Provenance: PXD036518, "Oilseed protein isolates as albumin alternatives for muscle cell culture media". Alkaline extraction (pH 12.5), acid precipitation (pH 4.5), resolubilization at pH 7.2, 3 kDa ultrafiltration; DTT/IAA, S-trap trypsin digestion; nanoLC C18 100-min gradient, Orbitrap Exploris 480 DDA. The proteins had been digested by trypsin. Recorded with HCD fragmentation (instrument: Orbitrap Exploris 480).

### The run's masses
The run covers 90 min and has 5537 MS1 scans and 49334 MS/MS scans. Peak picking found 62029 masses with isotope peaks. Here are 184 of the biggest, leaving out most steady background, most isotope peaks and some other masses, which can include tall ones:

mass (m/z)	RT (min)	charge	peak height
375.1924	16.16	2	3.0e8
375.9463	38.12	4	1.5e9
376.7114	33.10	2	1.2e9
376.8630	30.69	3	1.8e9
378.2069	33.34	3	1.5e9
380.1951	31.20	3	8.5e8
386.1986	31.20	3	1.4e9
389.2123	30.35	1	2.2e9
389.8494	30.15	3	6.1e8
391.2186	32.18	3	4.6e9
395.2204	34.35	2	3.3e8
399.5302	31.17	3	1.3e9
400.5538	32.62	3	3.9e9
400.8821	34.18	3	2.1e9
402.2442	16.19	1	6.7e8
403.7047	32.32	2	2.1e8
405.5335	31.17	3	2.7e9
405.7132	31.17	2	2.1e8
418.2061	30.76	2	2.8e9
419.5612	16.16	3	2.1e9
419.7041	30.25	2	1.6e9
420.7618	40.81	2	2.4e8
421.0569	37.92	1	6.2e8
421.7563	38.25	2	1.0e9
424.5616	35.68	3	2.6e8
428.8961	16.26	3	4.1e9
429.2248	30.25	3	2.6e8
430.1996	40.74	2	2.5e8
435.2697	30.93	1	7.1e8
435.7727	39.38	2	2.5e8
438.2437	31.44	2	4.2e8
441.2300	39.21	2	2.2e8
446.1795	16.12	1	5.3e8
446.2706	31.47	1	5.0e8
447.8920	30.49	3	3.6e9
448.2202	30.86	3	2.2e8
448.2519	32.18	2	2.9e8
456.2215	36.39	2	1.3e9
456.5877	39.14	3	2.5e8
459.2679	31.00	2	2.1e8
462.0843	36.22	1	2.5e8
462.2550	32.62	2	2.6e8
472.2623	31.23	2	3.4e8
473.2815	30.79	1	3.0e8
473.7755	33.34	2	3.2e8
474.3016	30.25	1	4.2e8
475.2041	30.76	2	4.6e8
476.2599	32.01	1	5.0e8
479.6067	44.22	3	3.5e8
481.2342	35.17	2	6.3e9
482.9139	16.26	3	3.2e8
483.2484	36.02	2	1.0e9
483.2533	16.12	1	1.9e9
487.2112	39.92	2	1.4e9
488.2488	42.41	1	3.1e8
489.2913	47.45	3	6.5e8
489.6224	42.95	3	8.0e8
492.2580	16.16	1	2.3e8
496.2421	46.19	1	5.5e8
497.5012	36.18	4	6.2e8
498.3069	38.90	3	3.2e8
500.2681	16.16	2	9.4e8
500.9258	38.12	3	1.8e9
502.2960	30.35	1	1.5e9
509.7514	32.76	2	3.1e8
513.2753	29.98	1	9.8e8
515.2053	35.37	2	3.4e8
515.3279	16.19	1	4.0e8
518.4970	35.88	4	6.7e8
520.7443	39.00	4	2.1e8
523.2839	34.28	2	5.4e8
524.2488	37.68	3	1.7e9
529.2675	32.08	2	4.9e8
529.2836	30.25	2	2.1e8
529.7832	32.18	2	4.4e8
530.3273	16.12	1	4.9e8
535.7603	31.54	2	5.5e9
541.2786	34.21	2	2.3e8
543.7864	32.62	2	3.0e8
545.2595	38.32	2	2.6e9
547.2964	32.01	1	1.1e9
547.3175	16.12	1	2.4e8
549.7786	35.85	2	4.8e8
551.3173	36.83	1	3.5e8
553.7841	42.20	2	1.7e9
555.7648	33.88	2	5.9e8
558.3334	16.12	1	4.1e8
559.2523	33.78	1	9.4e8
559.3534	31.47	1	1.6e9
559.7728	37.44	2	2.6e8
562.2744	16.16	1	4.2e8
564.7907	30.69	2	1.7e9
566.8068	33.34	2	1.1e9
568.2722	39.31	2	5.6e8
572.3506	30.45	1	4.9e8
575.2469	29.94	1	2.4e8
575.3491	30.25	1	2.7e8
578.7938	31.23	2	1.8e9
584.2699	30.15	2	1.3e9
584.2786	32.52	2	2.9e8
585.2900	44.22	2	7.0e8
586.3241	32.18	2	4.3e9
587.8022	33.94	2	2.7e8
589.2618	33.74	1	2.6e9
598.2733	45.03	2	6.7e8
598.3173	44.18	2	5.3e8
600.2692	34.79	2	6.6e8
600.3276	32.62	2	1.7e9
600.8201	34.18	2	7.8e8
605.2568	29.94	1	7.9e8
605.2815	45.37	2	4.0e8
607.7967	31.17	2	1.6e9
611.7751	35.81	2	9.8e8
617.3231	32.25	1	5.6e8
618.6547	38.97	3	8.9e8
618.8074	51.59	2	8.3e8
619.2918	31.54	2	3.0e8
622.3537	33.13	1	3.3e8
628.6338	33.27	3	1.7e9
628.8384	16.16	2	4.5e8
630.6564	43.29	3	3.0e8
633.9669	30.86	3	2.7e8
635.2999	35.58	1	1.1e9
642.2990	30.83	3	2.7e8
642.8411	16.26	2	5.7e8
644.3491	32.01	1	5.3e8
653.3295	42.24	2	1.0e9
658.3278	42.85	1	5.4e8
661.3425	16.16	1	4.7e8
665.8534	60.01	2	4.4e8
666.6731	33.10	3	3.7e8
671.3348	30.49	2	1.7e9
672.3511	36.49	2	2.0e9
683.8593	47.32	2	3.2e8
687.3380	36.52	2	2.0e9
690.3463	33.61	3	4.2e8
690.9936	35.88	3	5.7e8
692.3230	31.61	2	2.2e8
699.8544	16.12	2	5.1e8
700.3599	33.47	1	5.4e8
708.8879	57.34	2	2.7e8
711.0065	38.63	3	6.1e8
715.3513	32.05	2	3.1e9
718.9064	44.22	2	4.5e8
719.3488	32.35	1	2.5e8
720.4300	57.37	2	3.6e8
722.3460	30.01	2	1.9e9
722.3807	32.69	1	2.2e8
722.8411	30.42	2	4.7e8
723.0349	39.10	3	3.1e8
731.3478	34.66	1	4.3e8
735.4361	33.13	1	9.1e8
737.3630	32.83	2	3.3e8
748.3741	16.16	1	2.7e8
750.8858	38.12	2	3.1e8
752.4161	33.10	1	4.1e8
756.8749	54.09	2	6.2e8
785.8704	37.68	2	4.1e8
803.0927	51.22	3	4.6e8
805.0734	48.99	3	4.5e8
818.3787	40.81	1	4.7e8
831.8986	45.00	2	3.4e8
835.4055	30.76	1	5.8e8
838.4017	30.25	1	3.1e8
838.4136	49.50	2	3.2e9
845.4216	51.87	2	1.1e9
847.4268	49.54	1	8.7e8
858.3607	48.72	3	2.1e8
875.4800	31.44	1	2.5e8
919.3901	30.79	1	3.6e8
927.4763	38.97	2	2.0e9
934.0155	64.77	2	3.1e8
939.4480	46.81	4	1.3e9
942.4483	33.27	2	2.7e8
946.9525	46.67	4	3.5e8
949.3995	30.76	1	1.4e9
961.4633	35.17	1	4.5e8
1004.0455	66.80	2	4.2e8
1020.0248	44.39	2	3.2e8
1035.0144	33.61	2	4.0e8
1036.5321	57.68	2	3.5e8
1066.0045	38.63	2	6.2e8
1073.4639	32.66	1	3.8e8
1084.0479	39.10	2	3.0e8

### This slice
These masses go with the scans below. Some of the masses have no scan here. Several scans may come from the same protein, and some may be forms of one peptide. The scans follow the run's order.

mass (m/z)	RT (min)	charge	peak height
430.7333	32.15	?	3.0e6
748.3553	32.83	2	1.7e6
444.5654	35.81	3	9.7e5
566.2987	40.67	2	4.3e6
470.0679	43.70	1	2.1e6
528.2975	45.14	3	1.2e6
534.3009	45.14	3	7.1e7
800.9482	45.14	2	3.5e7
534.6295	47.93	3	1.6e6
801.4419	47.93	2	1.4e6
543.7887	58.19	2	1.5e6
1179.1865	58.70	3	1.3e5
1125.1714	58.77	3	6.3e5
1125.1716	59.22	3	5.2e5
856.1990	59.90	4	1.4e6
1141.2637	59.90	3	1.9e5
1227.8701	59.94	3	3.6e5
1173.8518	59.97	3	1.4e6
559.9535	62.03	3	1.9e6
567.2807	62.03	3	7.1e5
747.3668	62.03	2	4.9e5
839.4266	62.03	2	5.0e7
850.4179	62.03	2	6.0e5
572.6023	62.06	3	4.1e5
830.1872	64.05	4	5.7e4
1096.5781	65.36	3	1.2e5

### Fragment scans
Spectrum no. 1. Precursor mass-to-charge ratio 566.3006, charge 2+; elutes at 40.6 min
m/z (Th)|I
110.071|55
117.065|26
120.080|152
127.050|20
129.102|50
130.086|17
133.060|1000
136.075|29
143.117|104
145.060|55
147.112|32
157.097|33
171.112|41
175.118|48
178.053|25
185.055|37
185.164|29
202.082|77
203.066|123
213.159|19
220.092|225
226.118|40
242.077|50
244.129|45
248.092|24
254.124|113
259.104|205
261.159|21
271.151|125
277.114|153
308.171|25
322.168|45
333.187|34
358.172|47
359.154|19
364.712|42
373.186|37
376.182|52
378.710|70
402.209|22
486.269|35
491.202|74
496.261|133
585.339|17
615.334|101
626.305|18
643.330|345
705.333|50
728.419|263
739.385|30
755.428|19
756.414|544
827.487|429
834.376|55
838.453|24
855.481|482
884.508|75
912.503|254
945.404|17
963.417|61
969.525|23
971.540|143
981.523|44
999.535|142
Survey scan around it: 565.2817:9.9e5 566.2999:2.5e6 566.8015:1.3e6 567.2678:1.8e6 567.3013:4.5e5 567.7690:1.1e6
Putative peptide: NRPQFLVGSN [0.99]
Ions assigned: y_1 (133.060); b_6 (756.414); b_7 (855.481); a_7 (827.487); b_5 (643.330); a_6 (728.419); b_8 (912.503); y_2 (220.092); y_3-H2O (259.104); y_3 (277.114); immonium F (120.080); a_9 (971.540); b_9 (999.535); b_4 (496.261); b_2 (271.151); y_2-NH3 (203.066); b_2-NH3 (254.124); a_5 (615.334); y_2-H2O (202.082); a_8 (884.508); b_6++ (378.710); GS internal (145.060); y_4 (376.182); VG-CO internal (129.102); y_4-H2O (358.172); b_5++ (322.168); VGS internal (244.129); b_9-H2O (981.523); PQ internal (226.118); PQF internal (373.186); PQFL internal (486.269); VG internal (157.097); b_6-NH3 (739.385); LV-CO internal (185.164); GS-CO internal (117.065); b_7-NH3 (838.453); FL internal (261.159); GS-H2O internal (127.050); y_4-NH3 (359.154); LV internal (213.159); b_5-NH3 (626.305); PQFLV internal (585.339)

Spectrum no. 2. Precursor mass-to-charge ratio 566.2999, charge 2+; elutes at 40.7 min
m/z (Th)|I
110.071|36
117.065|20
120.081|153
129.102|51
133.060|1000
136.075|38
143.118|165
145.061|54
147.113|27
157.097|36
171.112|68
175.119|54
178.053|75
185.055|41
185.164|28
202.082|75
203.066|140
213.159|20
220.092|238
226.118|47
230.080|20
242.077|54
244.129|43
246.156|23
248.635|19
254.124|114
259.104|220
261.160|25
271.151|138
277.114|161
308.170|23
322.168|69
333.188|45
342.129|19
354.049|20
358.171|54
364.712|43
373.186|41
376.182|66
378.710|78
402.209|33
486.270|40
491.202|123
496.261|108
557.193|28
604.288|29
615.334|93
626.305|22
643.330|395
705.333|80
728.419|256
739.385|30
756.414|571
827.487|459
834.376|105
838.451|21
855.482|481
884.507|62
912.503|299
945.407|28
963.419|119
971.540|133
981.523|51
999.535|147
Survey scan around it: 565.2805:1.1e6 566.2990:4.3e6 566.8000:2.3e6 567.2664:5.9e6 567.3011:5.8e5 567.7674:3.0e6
The same precursor as scan 1 and at about the same time. Recurring here: scan 1's b_6++, b_7, b_8, b_9, y_1, y_2, y_3 and y_4.
Putative peptide: NRPQFLVGSN [0.99]
Ions assigned: y_1 (133.060); b_6 (756.414); b_7 (855.482); a_7 (827.487); b_5 (643.330); b_8 (912.503); a_6 (728.419); y_2 (220.092); y_3-H2O (259.104); y_3 (277.114); immonium F (120.081); b_9 (999.535); y_2-NH3 (203.066); b_2 (271.151); a_9 (971.540); b_2-NH3 (254.124); b_4 (496.261); a_5 (615.334); b_6++ (378.710); y_2-H2O (202.082); b_5++ (322.168); y_4 (376.182); a_8 (884.507); GS internal (145.061); y_4-H2O (358.171); VG-CO internal (129.102); b_9-H2O (981.523); PQ internal (226.118); VGS internal (244.129); PQF internal (373.186); PQFL internal (486.270); VG internal (157.097); b_6-NH3 (739.385); LV-CO internal (185.164); FL internal (261.160); b_5-NH3 (626.305); b_7-NH3 (838.451); GS-CO internal (117.065); LV internal (213.159)

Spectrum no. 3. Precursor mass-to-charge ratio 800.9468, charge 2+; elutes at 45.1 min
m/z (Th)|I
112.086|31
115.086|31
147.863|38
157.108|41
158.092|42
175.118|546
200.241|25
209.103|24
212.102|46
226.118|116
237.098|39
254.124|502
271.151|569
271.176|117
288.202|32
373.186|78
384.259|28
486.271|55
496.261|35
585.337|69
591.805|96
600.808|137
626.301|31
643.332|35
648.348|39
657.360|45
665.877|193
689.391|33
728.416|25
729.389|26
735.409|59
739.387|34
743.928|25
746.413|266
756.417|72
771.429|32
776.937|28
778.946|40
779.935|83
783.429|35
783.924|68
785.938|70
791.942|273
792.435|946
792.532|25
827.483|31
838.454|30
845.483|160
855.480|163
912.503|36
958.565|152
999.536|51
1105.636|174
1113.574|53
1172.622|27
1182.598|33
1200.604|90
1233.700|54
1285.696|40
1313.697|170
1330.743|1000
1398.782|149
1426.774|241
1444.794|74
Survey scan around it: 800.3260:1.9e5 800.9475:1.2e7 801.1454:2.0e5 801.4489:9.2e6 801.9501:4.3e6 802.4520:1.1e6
Relative to scan 1, the neutral mass is about 469.29 Da heavier. The peaks in common include scan 1's b_2, b_4, b_5, b_6, b_7, b_8 and b_9. Shifted by that mass: that scan's y_2 to 689.391 (y_6 here), y_3 to 746.413 (y_7 here), y_4 to 845.483 (y_8 here).
Putative peptide: NRPQFLVGSNSLLR [0.99]
Ions assigned: y_12 (1330.743); prec-NH3++ (792.435); b_2 (271.151); y_1 (175.118); b_2-NH3 (254.124); prec-H2O++ (791.942); y_7 (746.413); b_13 (1426.774); y_12++ (665.877); y_10 (1105.636); b_12 (1313.697); b_7 (855.480); y_8 (845.483); y_9 (958.565); a_13 (1398.782); b_11++ (600.808); y_2-NH3 (271.176); PQ internal (226.118); b_11-H2O++ (591.805); b_11 (1200.604); PQF internal (373.186); b_6 (756.417); y_5-NH3 (585.337); y_13-NH3++ (735.409); PQFL internal (486.271); y_11 (1233.700); b_10 (1113.574); b_9 (999.536); y_1-NH3 (158.092); y_1-H2O (157.108); a_12 (1285.696); b_12-H2O++ (648.348); b_8 (912.503); b_5 (643.332); b_4 (496.261); b_6-NH3 (739.387); y_6 (689.391); b_11-H2O (1182.598); y_2 (288.202); a_7 (827.483); immonium R-NH3 (112.086); b_5-NH3 (626.301); b_7-NH3 (838.454); y_3-NH3 (384.259); a_11 (1172.622); y_7-NH3 (729.389); a_6 (728.416); y_13++ (743.928)

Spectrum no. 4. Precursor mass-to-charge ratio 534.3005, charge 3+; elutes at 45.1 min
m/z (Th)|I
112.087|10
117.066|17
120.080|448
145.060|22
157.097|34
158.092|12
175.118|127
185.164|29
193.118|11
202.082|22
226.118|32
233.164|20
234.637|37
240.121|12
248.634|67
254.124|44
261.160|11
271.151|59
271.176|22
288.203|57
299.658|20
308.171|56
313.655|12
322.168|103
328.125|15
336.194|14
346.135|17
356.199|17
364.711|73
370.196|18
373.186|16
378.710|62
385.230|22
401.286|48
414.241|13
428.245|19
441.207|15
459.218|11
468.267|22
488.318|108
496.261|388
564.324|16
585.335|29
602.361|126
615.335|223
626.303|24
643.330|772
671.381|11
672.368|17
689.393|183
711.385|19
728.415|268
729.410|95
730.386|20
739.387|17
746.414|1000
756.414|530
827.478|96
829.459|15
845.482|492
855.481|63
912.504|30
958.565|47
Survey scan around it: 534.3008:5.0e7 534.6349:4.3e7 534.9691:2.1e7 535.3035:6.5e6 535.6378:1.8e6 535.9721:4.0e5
Same neutral mass as scan 3, in a different charge state and at about the same time. The peaks in common include that scan's b_7, b_8, y_1, y_2, y_6, y_7, y_8 and y_9.
Putative peptide: NRPQFLVGSNSLLR [0.99]
Ions assigned: y_7 (746.414); b_5 (643.330); b_6 (756.414); y_8 (845.482); immonium F (120.080); b_4 (496.261); a_6 (728.415); a_5 (615.335); y_6 (689.393); y_1 (175.118); y_5 (602.361); y_4 (488.318); b_5++ (322.168); y_8-H2O (827.478); b_4++ (248.634); b_7 (855.481); b_6++ (378.710); b_2 (271.151); y_2 (288.203); y_3 (401.286); y_9 (958.565); b_2-NH3 (254.124); VG internal (157.097); PQ internal (226.118); b_8 (912.504); y_5-NH3 (585.335); b_5-NH3 (626.303); y_2-NH3 (271.176); SN internal (202.082); GS internal (145.060); a_4 (468.267); FL-CO internal (233.164); b_7++ (428.245); b_6-NH3++ (370.196); b_6-NH3 (739.387); GSNS internal (346.135); GS-CO internal (117.066); y_6-NH3 (672.368); PQF internal (373.186); y_6-H2O++ (336.194); y_8-H2O++ (414.241); b_5-NH3++ (313.655); b_4-NH3++ (240.121); y_1-NH3 (158.092); FL internal (261.160); y_6-H2O (671.381); immonium R-NH3 (112.087)

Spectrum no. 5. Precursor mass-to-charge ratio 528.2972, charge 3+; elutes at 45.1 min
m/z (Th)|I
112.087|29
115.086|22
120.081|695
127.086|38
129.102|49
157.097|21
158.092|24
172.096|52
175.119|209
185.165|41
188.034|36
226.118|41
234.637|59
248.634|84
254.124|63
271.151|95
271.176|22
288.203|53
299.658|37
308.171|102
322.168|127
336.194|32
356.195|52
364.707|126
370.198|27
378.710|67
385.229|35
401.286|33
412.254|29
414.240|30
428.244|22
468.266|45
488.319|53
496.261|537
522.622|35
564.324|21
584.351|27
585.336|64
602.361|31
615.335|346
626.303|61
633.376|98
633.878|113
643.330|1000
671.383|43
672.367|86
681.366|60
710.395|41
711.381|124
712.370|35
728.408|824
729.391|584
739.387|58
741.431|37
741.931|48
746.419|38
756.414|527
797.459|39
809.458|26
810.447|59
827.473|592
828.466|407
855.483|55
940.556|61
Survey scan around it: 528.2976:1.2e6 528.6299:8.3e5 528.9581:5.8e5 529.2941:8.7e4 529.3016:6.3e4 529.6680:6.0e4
Compared with scan 3, the neutral mass is about 18.01 Da lighter. Recurring here: scan 3's b_2, b_4, b_5, b_6, b_7, y_1 and y_2. Moved by the same mass: scan 3's y_6 to 671.383, y_7 to 728.408, y_8 to 827.473, y_9 to 940.556.
Putative peptide: NRPQFLVGS[-18.0106]NSLLR [0.90]
Ions assigned: b_5 (643.330); y_7 (728.408); immonium F (120.081); y_8 (827.473); b_4 (496.261); b_6 (756.414); a_5 (615.335); y_1 (175.119); b_5++ (322.168); y_7++ (364.707); y_7-NH3 (711.381); b_2 (271.151); b_4++ (248.634); b_6++ (378.710); y_5-NH3 (585.336); b_2-NH3 (254.124); b_5-NH3 (626.303); y_9 (940.556); y_8-NH3 (810.447); b_6-NH3 (739.387); b_7 (855.483); y_4 (488.319); y_2 (288.203); y_7-NH3++ (356.195); VG-CO internal (129.102); a_4 (468.266); y_6 (671.383); PQ internal (226.118); y_7-H2O (710.395); prec-NH3+++ (522.622); y_3 (401.286); y_6++ (336.194); y_5 (602.361); y_8++ (414.240); immonium R-NH3 (112.087); b_6-NH3++ (370.198); y_5-H2O (584.351); y_8-H2O (809.458); y_1-NH3 (158.092); b_7++ (428.244); y_2-NH3 (271.176); VG internal (157.097)

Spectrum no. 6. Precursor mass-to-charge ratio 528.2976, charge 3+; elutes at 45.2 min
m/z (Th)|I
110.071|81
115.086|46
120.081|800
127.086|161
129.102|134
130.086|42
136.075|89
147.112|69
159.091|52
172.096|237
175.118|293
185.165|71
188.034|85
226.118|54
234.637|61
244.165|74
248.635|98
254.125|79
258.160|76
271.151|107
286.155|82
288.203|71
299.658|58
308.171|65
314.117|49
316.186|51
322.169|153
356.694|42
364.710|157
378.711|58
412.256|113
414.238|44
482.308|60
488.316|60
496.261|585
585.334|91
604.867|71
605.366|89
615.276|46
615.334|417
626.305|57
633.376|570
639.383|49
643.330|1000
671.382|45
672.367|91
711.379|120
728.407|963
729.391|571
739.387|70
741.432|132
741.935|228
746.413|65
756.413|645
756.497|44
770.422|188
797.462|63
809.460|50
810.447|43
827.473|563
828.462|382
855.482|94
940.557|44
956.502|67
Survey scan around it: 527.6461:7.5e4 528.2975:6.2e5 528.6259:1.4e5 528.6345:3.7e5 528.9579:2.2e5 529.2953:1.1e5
Same precursor as scan 5 and at about the same time. The peaks in common include that scan's y_1, y_2, y_4, y_6, y_7, y_8, y_8++ and y_9.
Putative peptide: NRPQFLVGS[-18.0106]NSLLR [0.85]; alternatively something else [0.15]
Ions assigned: b_5 (643.330); y_7 (728.407); immonium F (120.081); b_6 (756.413); b_4 (496.261); y_8 (827.473); a_5 (615.334); y_1 (175.118); b_5++ (322.169); y_7-NH3 (711.379); b_2 (271.151); b_4++ (248.635); b_7 (855.482); y_5-NH3 (585.334); b_2-NH3 (254.125); y_2 (288.203); b_6-NH3 (739.387); y_4 (488.316); b_6++ (378.711); b_5-NH3 (626.305); PQ internal (226.118); y_8-H2O (809.460); y_6 (671.382); y_9 (940.557); y_8++ (414.238); y_8-NH3 (810.447)

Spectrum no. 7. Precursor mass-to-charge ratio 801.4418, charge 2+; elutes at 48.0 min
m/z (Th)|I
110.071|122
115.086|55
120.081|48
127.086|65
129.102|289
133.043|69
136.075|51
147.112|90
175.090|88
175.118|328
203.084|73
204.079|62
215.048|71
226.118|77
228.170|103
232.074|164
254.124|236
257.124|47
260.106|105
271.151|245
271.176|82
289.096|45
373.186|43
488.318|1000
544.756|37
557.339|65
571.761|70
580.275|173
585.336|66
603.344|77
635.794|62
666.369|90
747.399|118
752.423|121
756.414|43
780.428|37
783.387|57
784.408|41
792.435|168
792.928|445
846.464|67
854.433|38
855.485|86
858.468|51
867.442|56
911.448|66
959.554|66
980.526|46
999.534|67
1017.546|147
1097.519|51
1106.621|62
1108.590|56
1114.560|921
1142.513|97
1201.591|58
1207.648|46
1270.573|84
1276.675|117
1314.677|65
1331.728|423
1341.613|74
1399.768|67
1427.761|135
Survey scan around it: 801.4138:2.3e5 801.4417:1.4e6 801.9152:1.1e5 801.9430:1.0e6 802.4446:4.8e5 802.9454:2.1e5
Relative to scan 4, the neutral mass is about 0.99 Da heavier. Recurring here: that scan's b_2, b_6, b_7, y_1 and y_4. Moved by the same mass: that scan's y_5 to 603.344, y_7 to 747.399, y_8 to 846.464, y_9 to 959.554.
Putative peptide: NRPQFLVGSN[+0.9840]SLLR [0.99]
Ions assigned: y_4 (488.318); b_10 (1114.560); prec-NH3++ (792.928); y_12 (1331.728); y_1 (175.118); b_2 (271.151); b_2-NH3 (254.124); prec-H2O++ (792.435); b_13 (1427.761); y_7 (747.399); y_12++ (666.369); b_7 (855.485); y_2-NH3 (271.176); y_5 (603.344); PQ internal (226.118); b_9 (999.534); a_13 (1399.768); y_8 (846.464); y_5-H2O (585.336); y_9 (959.554); b_12 (1314.677); y_10 (1106.621); b_11 (1201.591); immonium F (120.081); b_6 (756.414); PQF internal (373.186)

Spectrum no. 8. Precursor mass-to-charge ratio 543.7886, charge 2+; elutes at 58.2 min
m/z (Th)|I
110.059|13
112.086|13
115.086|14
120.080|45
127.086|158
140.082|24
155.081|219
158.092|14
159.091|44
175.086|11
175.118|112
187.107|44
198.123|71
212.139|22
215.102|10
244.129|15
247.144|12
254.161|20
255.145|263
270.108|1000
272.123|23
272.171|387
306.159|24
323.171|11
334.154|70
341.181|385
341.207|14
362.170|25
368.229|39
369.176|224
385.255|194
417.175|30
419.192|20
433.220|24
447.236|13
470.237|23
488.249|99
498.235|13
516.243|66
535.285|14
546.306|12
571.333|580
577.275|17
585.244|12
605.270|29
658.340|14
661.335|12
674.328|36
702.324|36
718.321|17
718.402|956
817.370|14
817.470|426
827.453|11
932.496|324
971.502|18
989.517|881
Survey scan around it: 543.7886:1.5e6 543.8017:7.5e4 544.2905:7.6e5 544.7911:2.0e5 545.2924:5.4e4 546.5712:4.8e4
Putative peptide: PGDVFWIPR [0.99]
Ions assigned: b_3 (270.108); y_5 (718.402); y_8 (989.517); y_4 (571.333); y_6 (817.470); y_2 (272.171); a_4 (341.181); y_7 (932.496); y_2-NH3 (255.145); b_4 (369.176); b_2 (155.081); y_3 (385.255); a_2 (127.086); y_1 (175.118); a_5 (488.249); FW internal (334.154); b_5 (516.243); immonium F (120.080); immonium W (159.091); DV-CO internal (187.107); y_3-NH3 (368.229); b_6 (702.324); a_6 (674.328); DVF internal (362.170); VFW internal (433.220); FW-CO internal (306.159); GDV internal (272.123); GDVF internal (419.192); y_2-H2O (254.161); y_8-H2O (971.502); y_1-NH3 (158.092); FWI internal (447.236); b_5-H2O (498.235); immonium R-NH3 (112.086); VF internal (247.144); VFWI internal (546.306); DV internal (215.102)

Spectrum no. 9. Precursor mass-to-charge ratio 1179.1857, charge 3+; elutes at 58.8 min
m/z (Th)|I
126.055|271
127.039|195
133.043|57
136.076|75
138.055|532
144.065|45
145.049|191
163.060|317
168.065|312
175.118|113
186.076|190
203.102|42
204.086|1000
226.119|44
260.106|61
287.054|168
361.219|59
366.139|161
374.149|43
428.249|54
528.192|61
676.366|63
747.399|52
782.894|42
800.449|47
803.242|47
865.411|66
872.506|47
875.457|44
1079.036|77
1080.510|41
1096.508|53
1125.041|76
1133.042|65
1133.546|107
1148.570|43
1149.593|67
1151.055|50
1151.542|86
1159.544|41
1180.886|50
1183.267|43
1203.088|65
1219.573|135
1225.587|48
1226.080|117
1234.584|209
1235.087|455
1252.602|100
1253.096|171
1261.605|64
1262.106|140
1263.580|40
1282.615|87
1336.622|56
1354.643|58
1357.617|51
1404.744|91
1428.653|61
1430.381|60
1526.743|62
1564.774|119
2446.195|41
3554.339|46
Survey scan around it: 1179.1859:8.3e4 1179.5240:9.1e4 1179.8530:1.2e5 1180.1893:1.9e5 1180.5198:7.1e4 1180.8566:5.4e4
Putative peptide: no reliable match

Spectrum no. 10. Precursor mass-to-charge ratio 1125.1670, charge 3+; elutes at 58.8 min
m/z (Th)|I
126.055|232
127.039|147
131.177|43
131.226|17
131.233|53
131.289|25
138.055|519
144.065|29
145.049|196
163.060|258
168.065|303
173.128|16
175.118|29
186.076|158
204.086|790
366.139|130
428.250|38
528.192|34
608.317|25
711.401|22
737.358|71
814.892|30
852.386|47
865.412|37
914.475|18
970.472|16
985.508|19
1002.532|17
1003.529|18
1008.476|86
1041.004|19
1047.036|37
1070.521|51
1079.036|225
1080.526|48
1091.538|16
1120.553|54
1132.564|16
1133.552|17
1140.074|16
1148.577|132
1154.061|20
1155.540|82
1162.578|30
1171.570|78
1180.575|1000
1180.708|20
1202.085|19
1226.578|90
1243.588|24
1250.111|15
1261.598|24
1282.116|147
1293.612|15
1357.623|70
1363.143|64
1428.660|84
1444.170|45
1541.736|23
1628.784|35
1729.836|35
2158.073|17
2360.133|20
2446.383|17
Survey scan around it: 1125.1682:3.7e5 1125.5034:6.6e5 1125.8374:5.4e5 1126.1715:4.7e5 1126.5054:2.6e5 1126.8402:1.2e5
Putative peptide: SLN[+1216.4229]LTSLAMAFGVDEGTM[+15.9949]KR [0.90]
Ions assigned: Y1++ (1180.575); oxonium HexNAc (204.086); oxonium HexNAc fragment (138.055); oxonium HexNAc-2H2O (168.065); Y0++ (1079.036); oxonium HexNAc-H2O (186.076); Y2++ (1282.116); oxonium HexHexNAc (366.139); y_11 (1226.578); y_9 (1008.476); y_13 (1428.660); y_10 (1155.540); y_6 (737.358); y_12 (1357.623); Y3++ (1363.143); y_7 (852.386); Y4++ (1444.170); b_4 (428.250); y_16++ (865.412); y_15 (1628.784); y_16 (1729.836); oxonium Hex2HexNAc (528.192); y_11-CH4SO (1162.578); y_15++ (814.892); y_1 (175.118); oxonium HexNAc fragment (144.065); y_5 (608.317); y_14 (1541.736); b_7-H2O (711.401); Y1 (2360.133); b_10-NH3 (985.508); b_10 isotope (1003.529); b_9-NH3 (914.475); b_10 (1002.532); y_18-NH3++ (970.472); a_2 (173.128); b_11-NH3 (1132.564)

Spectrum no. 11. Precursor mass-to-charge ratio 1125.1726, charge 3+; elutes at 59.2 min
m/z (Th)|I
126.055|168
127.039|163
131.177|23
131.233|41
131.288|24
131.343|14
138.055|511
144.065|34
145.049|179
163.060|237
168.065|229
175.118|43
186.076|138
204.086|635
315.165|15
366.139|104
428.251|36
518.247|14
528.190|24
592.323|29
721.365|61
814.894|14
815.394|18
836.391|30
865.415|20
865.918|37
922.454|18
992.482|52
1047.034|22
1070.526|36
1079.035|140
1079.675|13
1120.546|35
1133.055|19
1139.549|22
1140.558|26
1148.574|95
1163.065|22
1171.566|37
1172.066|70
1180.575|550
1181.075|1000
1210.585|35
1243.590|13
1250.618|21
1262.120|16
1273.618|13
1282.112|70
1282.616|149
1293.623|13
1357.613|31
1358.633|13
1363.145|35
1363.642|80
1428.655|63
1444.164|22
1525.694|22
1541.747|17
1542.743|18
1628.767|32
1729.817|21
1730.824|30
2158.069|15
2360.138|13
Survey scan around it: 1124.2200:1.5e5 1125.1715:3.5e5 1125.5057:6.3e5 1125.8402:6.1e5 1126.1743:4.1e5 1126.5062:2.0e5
Putative peptide: SLN[+1216.4229]LTSLAM[+15.9949]AFGVDEGTMKR [0.90]
Ions assigned: Y1++ isotope (1181.075); oxonium HexNAc (204.086); Y1++ (1180.575); oxonium HexNAc fragment (138.055); oxonium HexNAc-2H2O (168.065); Y2++ isotope (1282.616); Y0++ (1079.035); oxonium HexNAc-H2O (186.076); oxonium HexHexNAc (366.139); Y3++ isotope (1363.642); Y2++ (1282.112); y_13 (1428.655); y_6 (721.365); y_9 (992.482); y_1 (175.118); y_16++ isotope (865.918); b_4 (428.251); Y3++ (1363.145); y_11 (1210.585); oxonium HexNAc fragment (144.065); y_15 (1628.767); y_12 (1357.613); y_16 isotope (1730.824); y_7 (836.391); y_5 (592.323); y_10 isotope (1140.558); oxonium Hex2HexNAc (528.190); y_10 (1139.549); Y4++ (1444.164); y_16 (1729.817); y_16++ (865.415); y_15++ isotope (815.394); y_14 isotope (1542.743); y_14 (1541.747); b_3 (315.165); y_15++ (814.894); y_12-CH4SO (1293.623); Y1 (2360.138)

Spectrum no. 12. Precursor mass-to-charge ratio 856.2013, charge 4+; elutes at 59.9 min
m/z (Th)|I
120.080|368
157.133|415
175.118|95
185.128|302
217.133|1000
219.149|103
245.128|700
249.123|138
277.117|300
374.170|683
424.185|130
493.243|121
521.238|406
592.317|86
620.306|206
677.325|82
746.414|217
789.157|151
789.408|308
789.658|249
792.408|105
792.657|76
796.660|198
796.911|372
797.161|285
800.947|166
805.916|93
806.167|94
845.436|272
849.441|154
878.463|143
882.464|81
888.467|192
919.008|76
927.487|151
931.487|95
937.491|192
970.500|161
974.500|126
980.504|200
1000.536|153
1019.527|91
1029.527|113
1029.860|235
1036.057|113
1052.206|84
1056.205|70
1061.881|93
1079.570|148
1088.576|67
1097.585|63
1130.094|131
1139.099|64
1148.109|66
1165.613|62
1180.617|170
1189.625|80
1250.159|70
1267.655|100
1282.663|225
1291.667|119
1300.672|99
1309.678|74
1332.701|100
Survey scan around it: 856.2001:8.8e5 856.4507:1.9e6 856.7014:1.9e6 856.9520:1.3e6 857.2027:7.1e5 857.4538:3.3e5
Putative peptide: IAPFEFVGFTTSAYK[+162.0528]NRPQFLVGSNSLLR [0.30]; alternatively something else [0.70]
Ions assigned: a_2 (157.133); immonium F (120.080); b_2 (185.128); y_7 (746.414); y_14++ (800.947); y_22-H2O++ (1300.672); y_1 (175.118); y_22++ (1309.678); y_19-H2O++ (1148.109); y_18-H2O++ (1097.585)

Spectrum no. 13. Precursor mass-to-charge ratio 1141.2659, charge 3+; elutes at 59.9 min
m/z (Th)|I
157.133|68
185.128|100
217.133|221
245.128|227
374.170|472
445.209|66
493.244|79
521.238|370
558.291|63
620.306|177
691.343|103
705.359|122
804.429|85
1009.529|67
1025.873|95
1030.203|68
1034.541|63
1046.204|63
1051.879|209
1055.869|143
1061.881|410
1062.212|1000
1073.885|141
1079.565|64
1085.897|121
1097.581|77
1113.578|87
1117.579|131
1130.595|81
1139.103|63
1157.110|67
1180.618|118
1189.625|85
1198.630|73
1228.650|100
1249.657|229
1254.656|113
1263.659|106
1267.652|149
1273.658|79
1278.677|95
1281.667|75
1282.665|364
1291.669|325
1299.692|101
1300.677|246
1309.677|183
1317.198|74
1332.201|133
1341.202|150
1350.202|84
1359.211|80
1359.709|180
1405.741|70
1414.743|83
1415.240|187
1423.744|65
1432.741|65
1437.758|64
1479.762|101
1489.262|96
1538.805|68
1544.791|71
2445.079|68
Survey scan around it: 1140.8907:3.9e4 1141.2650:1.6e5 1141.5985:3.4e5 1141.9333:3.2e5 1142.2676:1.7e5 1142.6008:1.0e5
Putative peptide: none found

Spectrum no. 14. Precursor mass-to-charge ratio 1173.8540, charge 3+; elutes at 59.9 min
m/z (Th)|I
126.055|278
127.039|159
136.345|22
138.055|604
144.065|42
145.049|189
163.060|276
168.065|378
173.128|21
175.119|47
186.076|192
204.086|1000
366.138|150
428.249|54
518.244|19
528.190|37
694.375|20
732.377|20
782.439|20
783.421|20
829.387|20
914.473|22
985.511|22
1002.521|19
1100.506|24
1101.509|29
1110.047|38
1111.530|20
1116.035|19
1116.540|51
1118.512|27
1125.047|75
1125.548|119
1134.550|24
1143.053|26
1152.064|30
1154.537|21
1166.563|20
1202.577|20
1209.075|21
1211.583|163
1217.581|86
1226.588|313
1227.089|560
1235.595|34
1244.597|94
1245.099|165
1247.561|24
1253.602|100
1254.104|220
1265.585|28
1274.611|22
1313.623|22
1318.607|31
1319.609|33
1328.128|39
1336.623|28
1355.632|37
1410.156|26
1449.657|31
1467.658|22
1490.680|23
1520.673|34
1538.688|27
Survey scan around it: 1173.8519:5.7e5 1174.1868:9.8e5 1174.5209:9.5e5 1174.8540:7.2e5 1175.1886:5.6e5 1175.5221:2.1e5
Putative peptide: no peptide assigned

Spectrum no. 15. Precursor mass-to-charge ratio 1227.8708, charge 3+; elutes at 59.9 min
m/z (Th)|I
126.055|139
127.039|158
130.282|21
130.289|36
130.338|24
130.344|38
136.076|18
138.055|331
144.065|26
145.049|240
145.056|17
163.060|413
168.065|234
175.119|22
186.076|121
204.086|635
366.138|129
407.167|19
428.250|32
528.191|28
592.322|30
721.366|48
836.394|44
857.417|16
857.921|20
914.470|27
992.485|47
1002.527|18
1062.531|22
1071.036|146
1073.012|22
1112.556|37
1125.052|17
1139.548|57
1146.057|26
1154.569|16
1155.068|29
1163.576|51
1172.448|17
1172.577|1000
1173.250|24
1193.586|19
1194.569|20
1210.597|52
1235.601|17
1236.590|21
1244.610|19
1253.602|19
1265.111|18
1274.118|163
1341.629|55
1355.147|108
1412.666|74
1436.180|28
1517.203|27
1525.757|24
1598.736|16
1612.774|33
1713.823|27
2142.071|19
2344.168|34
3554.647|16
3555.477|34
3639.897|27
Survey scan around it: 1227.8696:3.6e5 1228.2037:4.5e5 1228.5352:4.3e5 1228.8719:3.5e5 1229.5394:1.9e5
Putative peptide: SLN[+1540.5285]LTSLAMAFGVDEGTMKR [0.90]
Ions assigned: Y1++ (1172.577); oxonium HexNAc (204.086); oxonium HexNAc fragment (138.055); oxonium HexNAc-2H2O (168.065); Y2++ (1274.118); Y0++ (1071.036); oxonium HexHexNAc (366.138); oxonium HexNAc-H2O (186.076); Y3++ (1355.147); y_13 (1412.666); y_10 (1139.548); y_12 (1341.629); y_11 (1210.597); y_6 (721.366); y_9 (992.485); y_7 (836.394); Y1 (2344.168); y_15 (1612.774); b_4 (428.250); y_5 (592.322); oxonium Hex2HexNAc (528.191); Y4++ (1436.180); b_9-NH3 (914.470); Y5++ (1517.203); y_16 (1713.823); oxonium HexNAc fragment (144.065); y_14 (1525.757); y_1 (175.119); y_16++ isotope (857.921); b_10 (1002.527); y_16++ (857.417)

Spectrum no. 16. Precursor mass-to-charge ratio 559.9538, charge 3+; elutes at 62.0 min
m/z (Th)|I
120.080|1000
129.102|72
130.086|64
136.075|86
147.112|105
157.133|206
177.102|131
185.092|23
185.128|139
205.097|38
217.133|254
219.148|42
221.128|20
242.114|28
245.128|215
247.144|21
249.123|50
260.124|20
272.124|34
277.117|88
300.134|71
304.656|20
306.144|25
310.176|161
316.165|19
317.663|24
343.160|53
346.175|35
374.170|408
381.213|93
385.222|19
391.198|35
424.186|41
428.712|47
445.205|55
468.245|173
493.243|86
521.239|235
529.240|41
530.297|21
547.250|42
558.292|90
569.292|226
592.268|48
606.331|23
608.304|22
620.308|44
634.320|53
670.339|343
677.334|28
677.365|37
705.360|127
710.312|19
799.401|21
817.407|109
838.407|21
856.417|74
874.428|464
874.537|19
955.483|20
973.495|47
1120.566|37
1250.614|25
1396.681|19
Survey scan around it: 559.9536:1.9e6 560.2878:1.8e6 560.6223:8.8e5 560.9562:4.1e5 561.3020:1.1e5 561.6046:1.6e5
Putative peptide: IAPFEFVGFTTSAYK [0.99]
Ions assigned: immonium F (120.080); y_8 (874.428); PFE internal (374.170); y_6 (670.339); PF-CO internal (217.133); PFEF internal (521.239); y_5 (569.292); PF internal (245.128); a_2 (157.133); y_4 (468.245); y_2 (310.176); b_2 (185.128); GF-CO internal (177.102); b_6 (705.360); y_7 (817.407); y_1 (147.112); y_3 (381.213); b_5 (558.292); FE internal (277.117); immonium Y (136.075); y_8-H2O (856.417); y_1-H2O (129.102); y_1-NH3 (130.086); APFE internal (445.205); FT internal (249.123); y_8-H2O++ (428.712); y_9 (973.495); PFEFV internal (620.308); FV-CO internal (219.148); FEF internal (424.186); GF internal (205.097); a_6 (677.365); y_10 (1120.566); TSA-H2O internal (242.114); GFT internal (306.144); a_5 (530.297); FV internal (247.144); y_7-H2O (799.401); TSA internal (260.124); FT-CO internal (221.128); y_9-H2O (955.483); y_12 (1396.681); APF internal (316.165)

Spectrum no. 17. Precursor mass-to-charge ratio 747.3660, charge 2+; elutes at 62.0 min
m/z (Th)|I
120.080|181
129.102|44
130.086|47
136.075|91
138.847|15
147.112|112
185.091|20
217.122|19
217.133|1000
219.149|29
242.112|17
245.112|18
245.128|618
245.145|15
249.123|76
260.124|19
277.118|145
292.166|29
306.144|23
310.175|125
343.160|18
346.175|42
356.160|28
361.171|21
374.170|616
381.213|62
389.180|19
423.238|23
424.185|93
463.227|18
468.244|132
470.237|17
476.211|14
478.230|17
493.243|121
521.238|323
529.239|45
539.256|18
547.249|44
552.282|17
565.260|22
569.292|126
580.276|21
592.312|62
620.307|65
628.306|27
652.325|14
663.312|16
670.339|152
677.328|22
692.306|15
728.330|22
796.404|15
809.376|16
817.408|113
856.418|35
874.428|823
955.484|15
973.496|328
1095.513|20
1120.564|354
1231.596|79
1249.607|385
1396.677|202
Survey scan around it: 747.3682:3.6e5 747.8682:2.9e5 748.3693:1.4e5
Against scan 16, this peptide measures about 184.12 Da lighter. The two peak together, so the shorter may have broken off the longer in the ion source. Recurring here: that scan's y_4, y_5, y_6, y_7, y_8, y_9, y_10 and y_12. Moved by the same mass: scan 16's b_5 to 374.170 (b_3 here), b_6 to 521.238 (b_4 here).
Putative peptide: PFEFVGFTTSAYK [0.99]
Ions assigned: a_2 (217.133); y_8 (874.428); b_2 (245.128); b_3 (374.170); y_11 (1249.607); y_10 (1120.564); y_9 (973.496); b_4 (521.238); y_12 (1396.677); immonium F (120.080); y_6 (670.339); FE internal (277.118); y_4 (468.244); y_5 (569.292); y_2 (310.175); a_4 (493.243); y_7 (817.408); y_1 (147.112); FEF internal (424.185); immonium Y (136.075); y_11-H2O (1231.596); FT internal (249.123); b_5 (620.307); a_5 (592.312); y_3 (381.213); y_1-NH3 (130.086); y_1-H2O (129.102); a_3 (346.175); y_8-H2O (856.418); y_2-H2O (292.166); b_3-H2O (356.160); GFT internal (306.144); b_6 (677.328); TTSA internal (361.171); b_10-H2O (1095.513); TSA internal (260.124); TSA-H2O internal (242.112); y_9-H2O (955.484); y_6-H2O (652.325)

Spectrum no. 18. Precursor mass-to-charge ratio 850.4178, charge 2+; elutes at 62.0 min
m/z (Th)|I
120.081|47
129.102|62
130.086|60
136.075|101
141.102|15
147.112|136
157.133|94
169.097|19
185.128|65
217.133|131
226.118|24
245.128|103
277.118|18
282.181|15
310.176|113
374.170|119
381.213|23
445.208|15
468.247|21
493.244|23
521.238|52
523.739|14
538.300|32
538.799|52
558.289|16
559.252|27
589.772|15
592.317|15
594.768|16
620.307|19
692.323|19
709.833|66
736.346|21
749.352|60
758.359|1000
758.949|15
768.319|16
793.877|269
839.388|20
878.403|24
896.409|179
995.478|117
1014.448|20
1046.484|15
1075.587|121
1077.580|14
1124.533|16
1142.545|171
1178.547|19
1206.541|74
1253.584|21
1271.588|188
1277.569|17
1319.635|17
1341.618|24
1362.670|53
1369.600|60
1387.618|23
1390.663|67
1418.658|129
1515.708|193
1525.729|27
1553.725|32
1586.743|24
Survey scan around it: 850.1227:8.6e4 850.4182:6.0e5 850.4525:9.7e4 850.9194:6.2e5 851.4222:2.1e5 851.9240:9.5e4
Putative peptide: unassigned

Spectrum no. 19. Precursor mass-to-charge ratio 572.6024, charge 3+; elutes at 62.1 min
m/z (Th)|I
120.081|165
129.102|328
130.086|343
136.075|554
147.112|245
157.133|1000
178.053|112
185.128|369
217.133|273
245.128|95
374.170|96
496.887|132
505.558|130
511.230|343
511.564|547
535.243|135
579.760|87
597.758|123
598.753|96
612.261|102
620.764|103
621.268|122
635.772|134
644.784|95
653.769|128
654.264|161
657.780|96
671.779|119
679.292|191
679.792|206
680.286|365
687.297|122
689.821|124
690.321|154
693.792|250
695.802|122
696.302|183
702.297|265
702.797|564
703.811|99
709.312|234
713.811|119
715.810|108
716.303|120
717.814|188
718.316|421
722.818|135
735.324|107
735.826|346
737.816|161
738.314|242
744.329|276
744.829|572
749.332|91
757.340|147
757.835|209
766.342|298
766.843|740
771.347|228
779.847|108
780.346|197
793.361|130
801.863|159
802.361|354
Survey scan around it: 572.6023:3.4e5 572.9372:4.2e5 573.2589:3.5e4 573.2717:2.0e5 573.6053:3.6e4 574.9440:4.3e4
Putative peptide: IAPFEFVGFTTSAYK and a calcium ion in place of two protons (+37.947 Da), position not fixed by the fragments [0.25]; alternatively something else [0.75]
Ions assigned: a_2 (157.133); immonium Y (136.075); y_13+++ isotope (511.564); b_2 (185.128); y_1-NH3 (130.086); y_13+++ (511.230); y_1-H2O (129.102); y_13++ (766.342); y_1 (147.112); y_13-NH3++ (757.835); y_12++ (717.814); immonium F (120.081); y_14++ (801.863); y_13-H2O++ (757.340); y_11-NH3++ (635.772)

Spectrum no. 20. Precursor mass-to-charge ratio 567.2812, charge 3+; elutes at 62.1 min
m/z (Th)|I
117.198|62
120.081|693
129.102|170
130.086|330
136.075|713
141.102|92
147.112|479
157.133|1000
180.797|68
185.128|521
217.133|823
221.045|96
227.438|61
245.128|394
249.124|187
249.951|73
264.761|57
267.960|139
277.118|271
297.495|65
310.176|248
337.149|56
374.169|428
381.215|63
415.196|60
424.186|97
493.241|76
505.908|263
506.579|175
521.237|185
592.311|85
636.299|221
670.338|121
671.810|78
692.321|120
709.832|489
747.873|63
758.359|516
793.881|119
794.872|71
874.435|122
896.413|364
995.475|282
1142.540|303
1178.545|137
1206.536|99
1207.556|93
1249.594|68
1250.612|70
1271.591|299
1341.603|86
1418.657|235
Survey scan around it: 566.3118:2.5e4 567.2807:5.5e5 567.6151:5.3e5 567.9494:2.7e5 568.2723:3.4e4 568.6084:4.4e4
Putative peptide: no confident match

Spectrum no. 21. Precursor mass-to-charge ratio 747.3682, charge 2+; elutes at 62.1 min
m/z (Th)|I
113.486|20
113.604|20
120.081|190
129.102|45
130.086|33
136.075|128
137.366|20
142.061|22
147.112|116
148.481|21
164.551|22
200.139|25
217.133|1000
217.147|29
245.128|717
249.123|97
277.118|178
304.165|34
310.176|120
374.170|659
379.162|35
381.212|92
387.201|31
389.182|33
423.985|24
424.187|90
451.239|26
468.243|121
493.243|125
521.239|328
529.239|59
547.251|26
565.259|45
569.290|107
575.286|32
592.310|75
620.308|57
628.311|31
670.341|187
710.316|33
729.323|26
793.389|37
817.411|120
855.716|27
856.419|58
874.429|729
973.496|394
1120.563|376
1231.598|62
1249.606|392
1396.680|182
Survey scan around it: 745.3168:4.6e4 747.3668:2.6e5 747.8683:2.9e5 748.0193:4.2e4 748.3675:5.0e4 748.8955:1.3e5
Same precursor as scan 17 and at about the same time. Shared peaks include that scan's y_5, y_6, y_7, y_8, y_9, y_10, y_11 and y_12.
Putative peptide: PFEFVGFTTSAYK [0.99]
Ions assigned: a_2 (217.133); y_8 (874.429); b_2 (245.128); b_3 (374.170); y_9 (973.496); y_11 (1249.606); y_10 (1120.563); b_4 (521.239); immonium F (120.081); y_6 (670.341); y_12 (1396.680); FE internal (277.118); immonium Y (136.075); a_4 (493.243); y_4 (468.243); y_2 (310.176); y_7 (817.411); y_1 (147.112); y_5 (569.290); FT internal (249.123); y_3 (381.212); FEF internal (424.187); a_5 (592.310); y_11-H2O (1231.598); y_8-H2O (856.419); b_5 (620.308); y_1-H2O (129.102); FVG internal (304.165); y_1-NH3 (130.086)

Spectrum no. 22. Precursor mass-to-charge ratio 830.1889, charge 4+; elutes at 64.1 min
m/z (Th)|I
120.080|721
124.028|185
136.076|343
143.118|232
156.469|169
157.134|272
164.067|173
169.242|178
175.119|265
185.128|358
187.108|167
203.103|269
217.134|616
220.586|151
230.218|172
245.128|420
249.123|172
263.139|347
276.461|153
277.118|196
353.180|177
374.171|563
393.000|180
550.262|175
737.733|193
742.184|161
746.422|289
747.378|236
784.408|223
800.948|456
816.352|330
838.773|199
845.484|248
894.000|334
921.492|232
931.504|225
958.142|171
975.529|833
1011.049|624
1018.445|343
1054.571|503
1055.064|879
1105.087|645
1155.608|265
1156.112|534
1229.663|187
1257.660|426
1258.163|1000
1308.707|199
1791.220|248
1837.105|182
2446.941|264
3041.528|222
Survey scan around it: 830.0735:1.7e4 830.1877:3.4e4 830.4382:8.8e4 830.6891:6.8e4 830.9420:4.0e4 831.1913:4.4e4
Putative peptide: IAPFEFVGFTTSAYK[+58.0055]NRPQFLVGSNSLLR [0.40]; alternatively something else [0.60]
Ions assigned: y_22++ isotope (1258.163); y_18++ isotope (1055.064); y_16++ (975.529); immonium F (120.080); y_19++ (1105.087); y_17++ (1011.049); PFE internal (374.171); y_20++ isotope (1156.112); y_18++ (1054.571); y_14++ (800.948); y_22++ (1257.660); b_2 (185.128); immonium Y (136.076); y_15++ (894.000); y_7 (746.422); a_2 (157.134); y_20++ (1155.608); y_1 (175.119); y_8 (845.484); y_22+++ (838.773)

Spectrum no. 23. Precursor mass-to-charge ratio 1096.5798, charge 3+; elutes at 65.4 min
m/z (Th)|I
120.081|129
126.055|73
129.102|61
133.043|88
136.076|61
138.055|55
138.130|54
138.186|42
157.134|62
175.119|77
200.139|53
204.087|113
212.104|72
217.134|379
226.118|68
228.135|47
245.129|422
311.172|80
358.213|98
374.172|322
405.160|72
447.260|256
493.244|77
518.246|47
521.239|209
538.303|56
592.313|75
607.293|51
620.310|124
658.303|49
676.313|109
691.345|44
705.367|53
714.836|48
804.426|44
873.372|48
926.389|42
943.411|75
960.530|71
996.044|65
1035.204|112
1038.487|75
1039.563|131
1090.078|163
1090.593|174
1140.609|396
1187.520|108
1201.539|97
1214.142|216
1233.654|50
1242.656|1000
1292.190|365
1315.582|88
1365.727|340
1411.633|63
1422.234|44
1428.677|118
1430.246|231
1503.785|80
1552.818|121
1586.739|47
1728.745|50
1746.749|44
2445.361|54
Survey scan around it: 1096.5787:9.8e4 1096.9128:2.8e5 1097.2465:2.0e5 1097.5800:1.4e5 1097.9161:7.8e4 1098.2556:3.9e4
Putative peptide: IAPFEFVGFTTSAYK[+27.9949]NRPQFLVGSNSLLR [0.30]; alternatively something else [0.70]
Ions assigned: y_22++ (1242.656); PF internal (245.129); y_20++ (1140.609); PF-CO internal (217.134); y_23++ (1292.190); y_24++ (1365.727); PFE internal (374.172); y_25++ (1430.246); y_21++ (1214.142); PFEF internal (521.239); y_19++ (1090.078); y_18++ (1039.563); immonium F (120.081); PFEFV internal (620.310); y_27+++ (1035.204); y_26++ (1503.785); y_1 (175.119); y_16++ (960.530); PQ internal (226.118); y_17++ (996.044); a_2 (157.134); immonium Y (136.076); b_6 (705.367); y_22-H2O++ (1233.654); b_7 (804.426)

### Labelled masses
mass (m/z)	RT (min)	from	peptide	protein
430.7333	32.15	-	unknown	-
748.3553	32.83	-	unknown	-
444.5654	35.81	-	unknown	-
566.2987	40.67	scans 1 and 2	NRPQFLVGSN	BnaC04g15710D protein (A0A078FTS7)
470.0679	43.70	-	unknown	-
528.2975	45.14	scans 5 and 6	NRPQFLVGS[-18.0106]NSLLR	BnaC04g15710D protein (A0A078FTS7)
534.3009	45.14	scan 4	NRPQFLVGSNSLLR	BnaC04g15710D protein (A0A078FTS7)
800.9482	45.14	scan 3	NRPQFLVGSNSLLR	BnaC04g15710D protein (A0A078FTS7)
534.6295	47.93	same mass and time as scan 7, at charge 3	NRPQFLVGSN[+0.9840]SLLR	BnaC04g15710D protein (A0A078FTS7)
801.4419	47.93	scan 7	NRPQFLVGSN[+0.9840]SLLR	BnaC04g15710D protein (A0A078FTS7)
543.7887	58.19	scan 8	PGDVFWIPR	BnaC04g15710D protein (A0A078FTS7)
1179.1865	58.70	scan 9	unknown	-
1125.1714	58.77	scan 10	SLN[+1216.4229]LTSLAMAFGVDEGTM[+15.9949]KR	BnaC04g15710D protein (A0A078FTS7)
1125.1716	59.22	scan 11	SLN[+1216.4229]LTSLAM[+15.9949]AFGVDEGTMKR	BnaC04g15710D protein (A0A078FTS7)
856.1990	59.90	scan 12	IAPFEFVGFTTSAYK[+162.0528]NRPQFLVGSNSLLR (only a guess)	BnaC04g15710D protein (A0A078FTS7), if the peptide is right
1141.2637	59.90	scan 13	unknown	-
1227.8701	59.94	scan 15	SLN[+1540.5285]LTSLAMAFGVDEGTMKR	BnaC04g15710D protein (A0A078FTS7)
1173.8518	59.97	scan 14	unknown	-
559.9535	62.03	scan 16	IAPFEFVGFTTSAYK	BnaC04g15710D protein (A0A078FTS7)
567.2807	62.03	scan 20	unknown	-
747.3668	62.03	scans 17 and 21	PFEFVGFTTSAYK	BnaC04g15710D protein (A0A078FTS7)
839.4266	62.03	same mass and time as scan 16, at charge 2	IAPFEFVGFTTSAYK	BnaC04g15710D protein (A0A078FTS7)
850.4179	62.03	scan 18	unknown	-
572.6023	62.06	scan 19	IAPFEFVGFTTSAYK, carrying a calcium ion in place of two protons (+37.947 Da) at an undetermined site (only a guess)	BnaC04g15710D protein (A0A078FTS7), if the peptide is right
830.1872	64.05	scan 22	IAPFEFVGFTTSAYK[+58.0055]NRPQFLVGSNSLLR (only a guess)	BnaC04g15710D protein (A0A078FTS7), if the peptide is right
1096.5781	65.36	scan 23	IAPFEFVGFTTSAYK[+27.9949]NRPQFLVGSNSLLR (only a guess)	BnaC04g15710D protein (A0A078FTS7), if the peptide is right

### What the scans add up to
- Scans 1, 2, 3, 4, 5, 6, 7, 8, 10, 11, 15, 16, 17 and 21: 6 peptides of BnaC04g15710D protein (BnaC04g15710D, A0A078FTS7). These scans cover residues 371-379 and 390-438 of its 472 residues. Scans 12, 19, 22 and 23 may belong here too.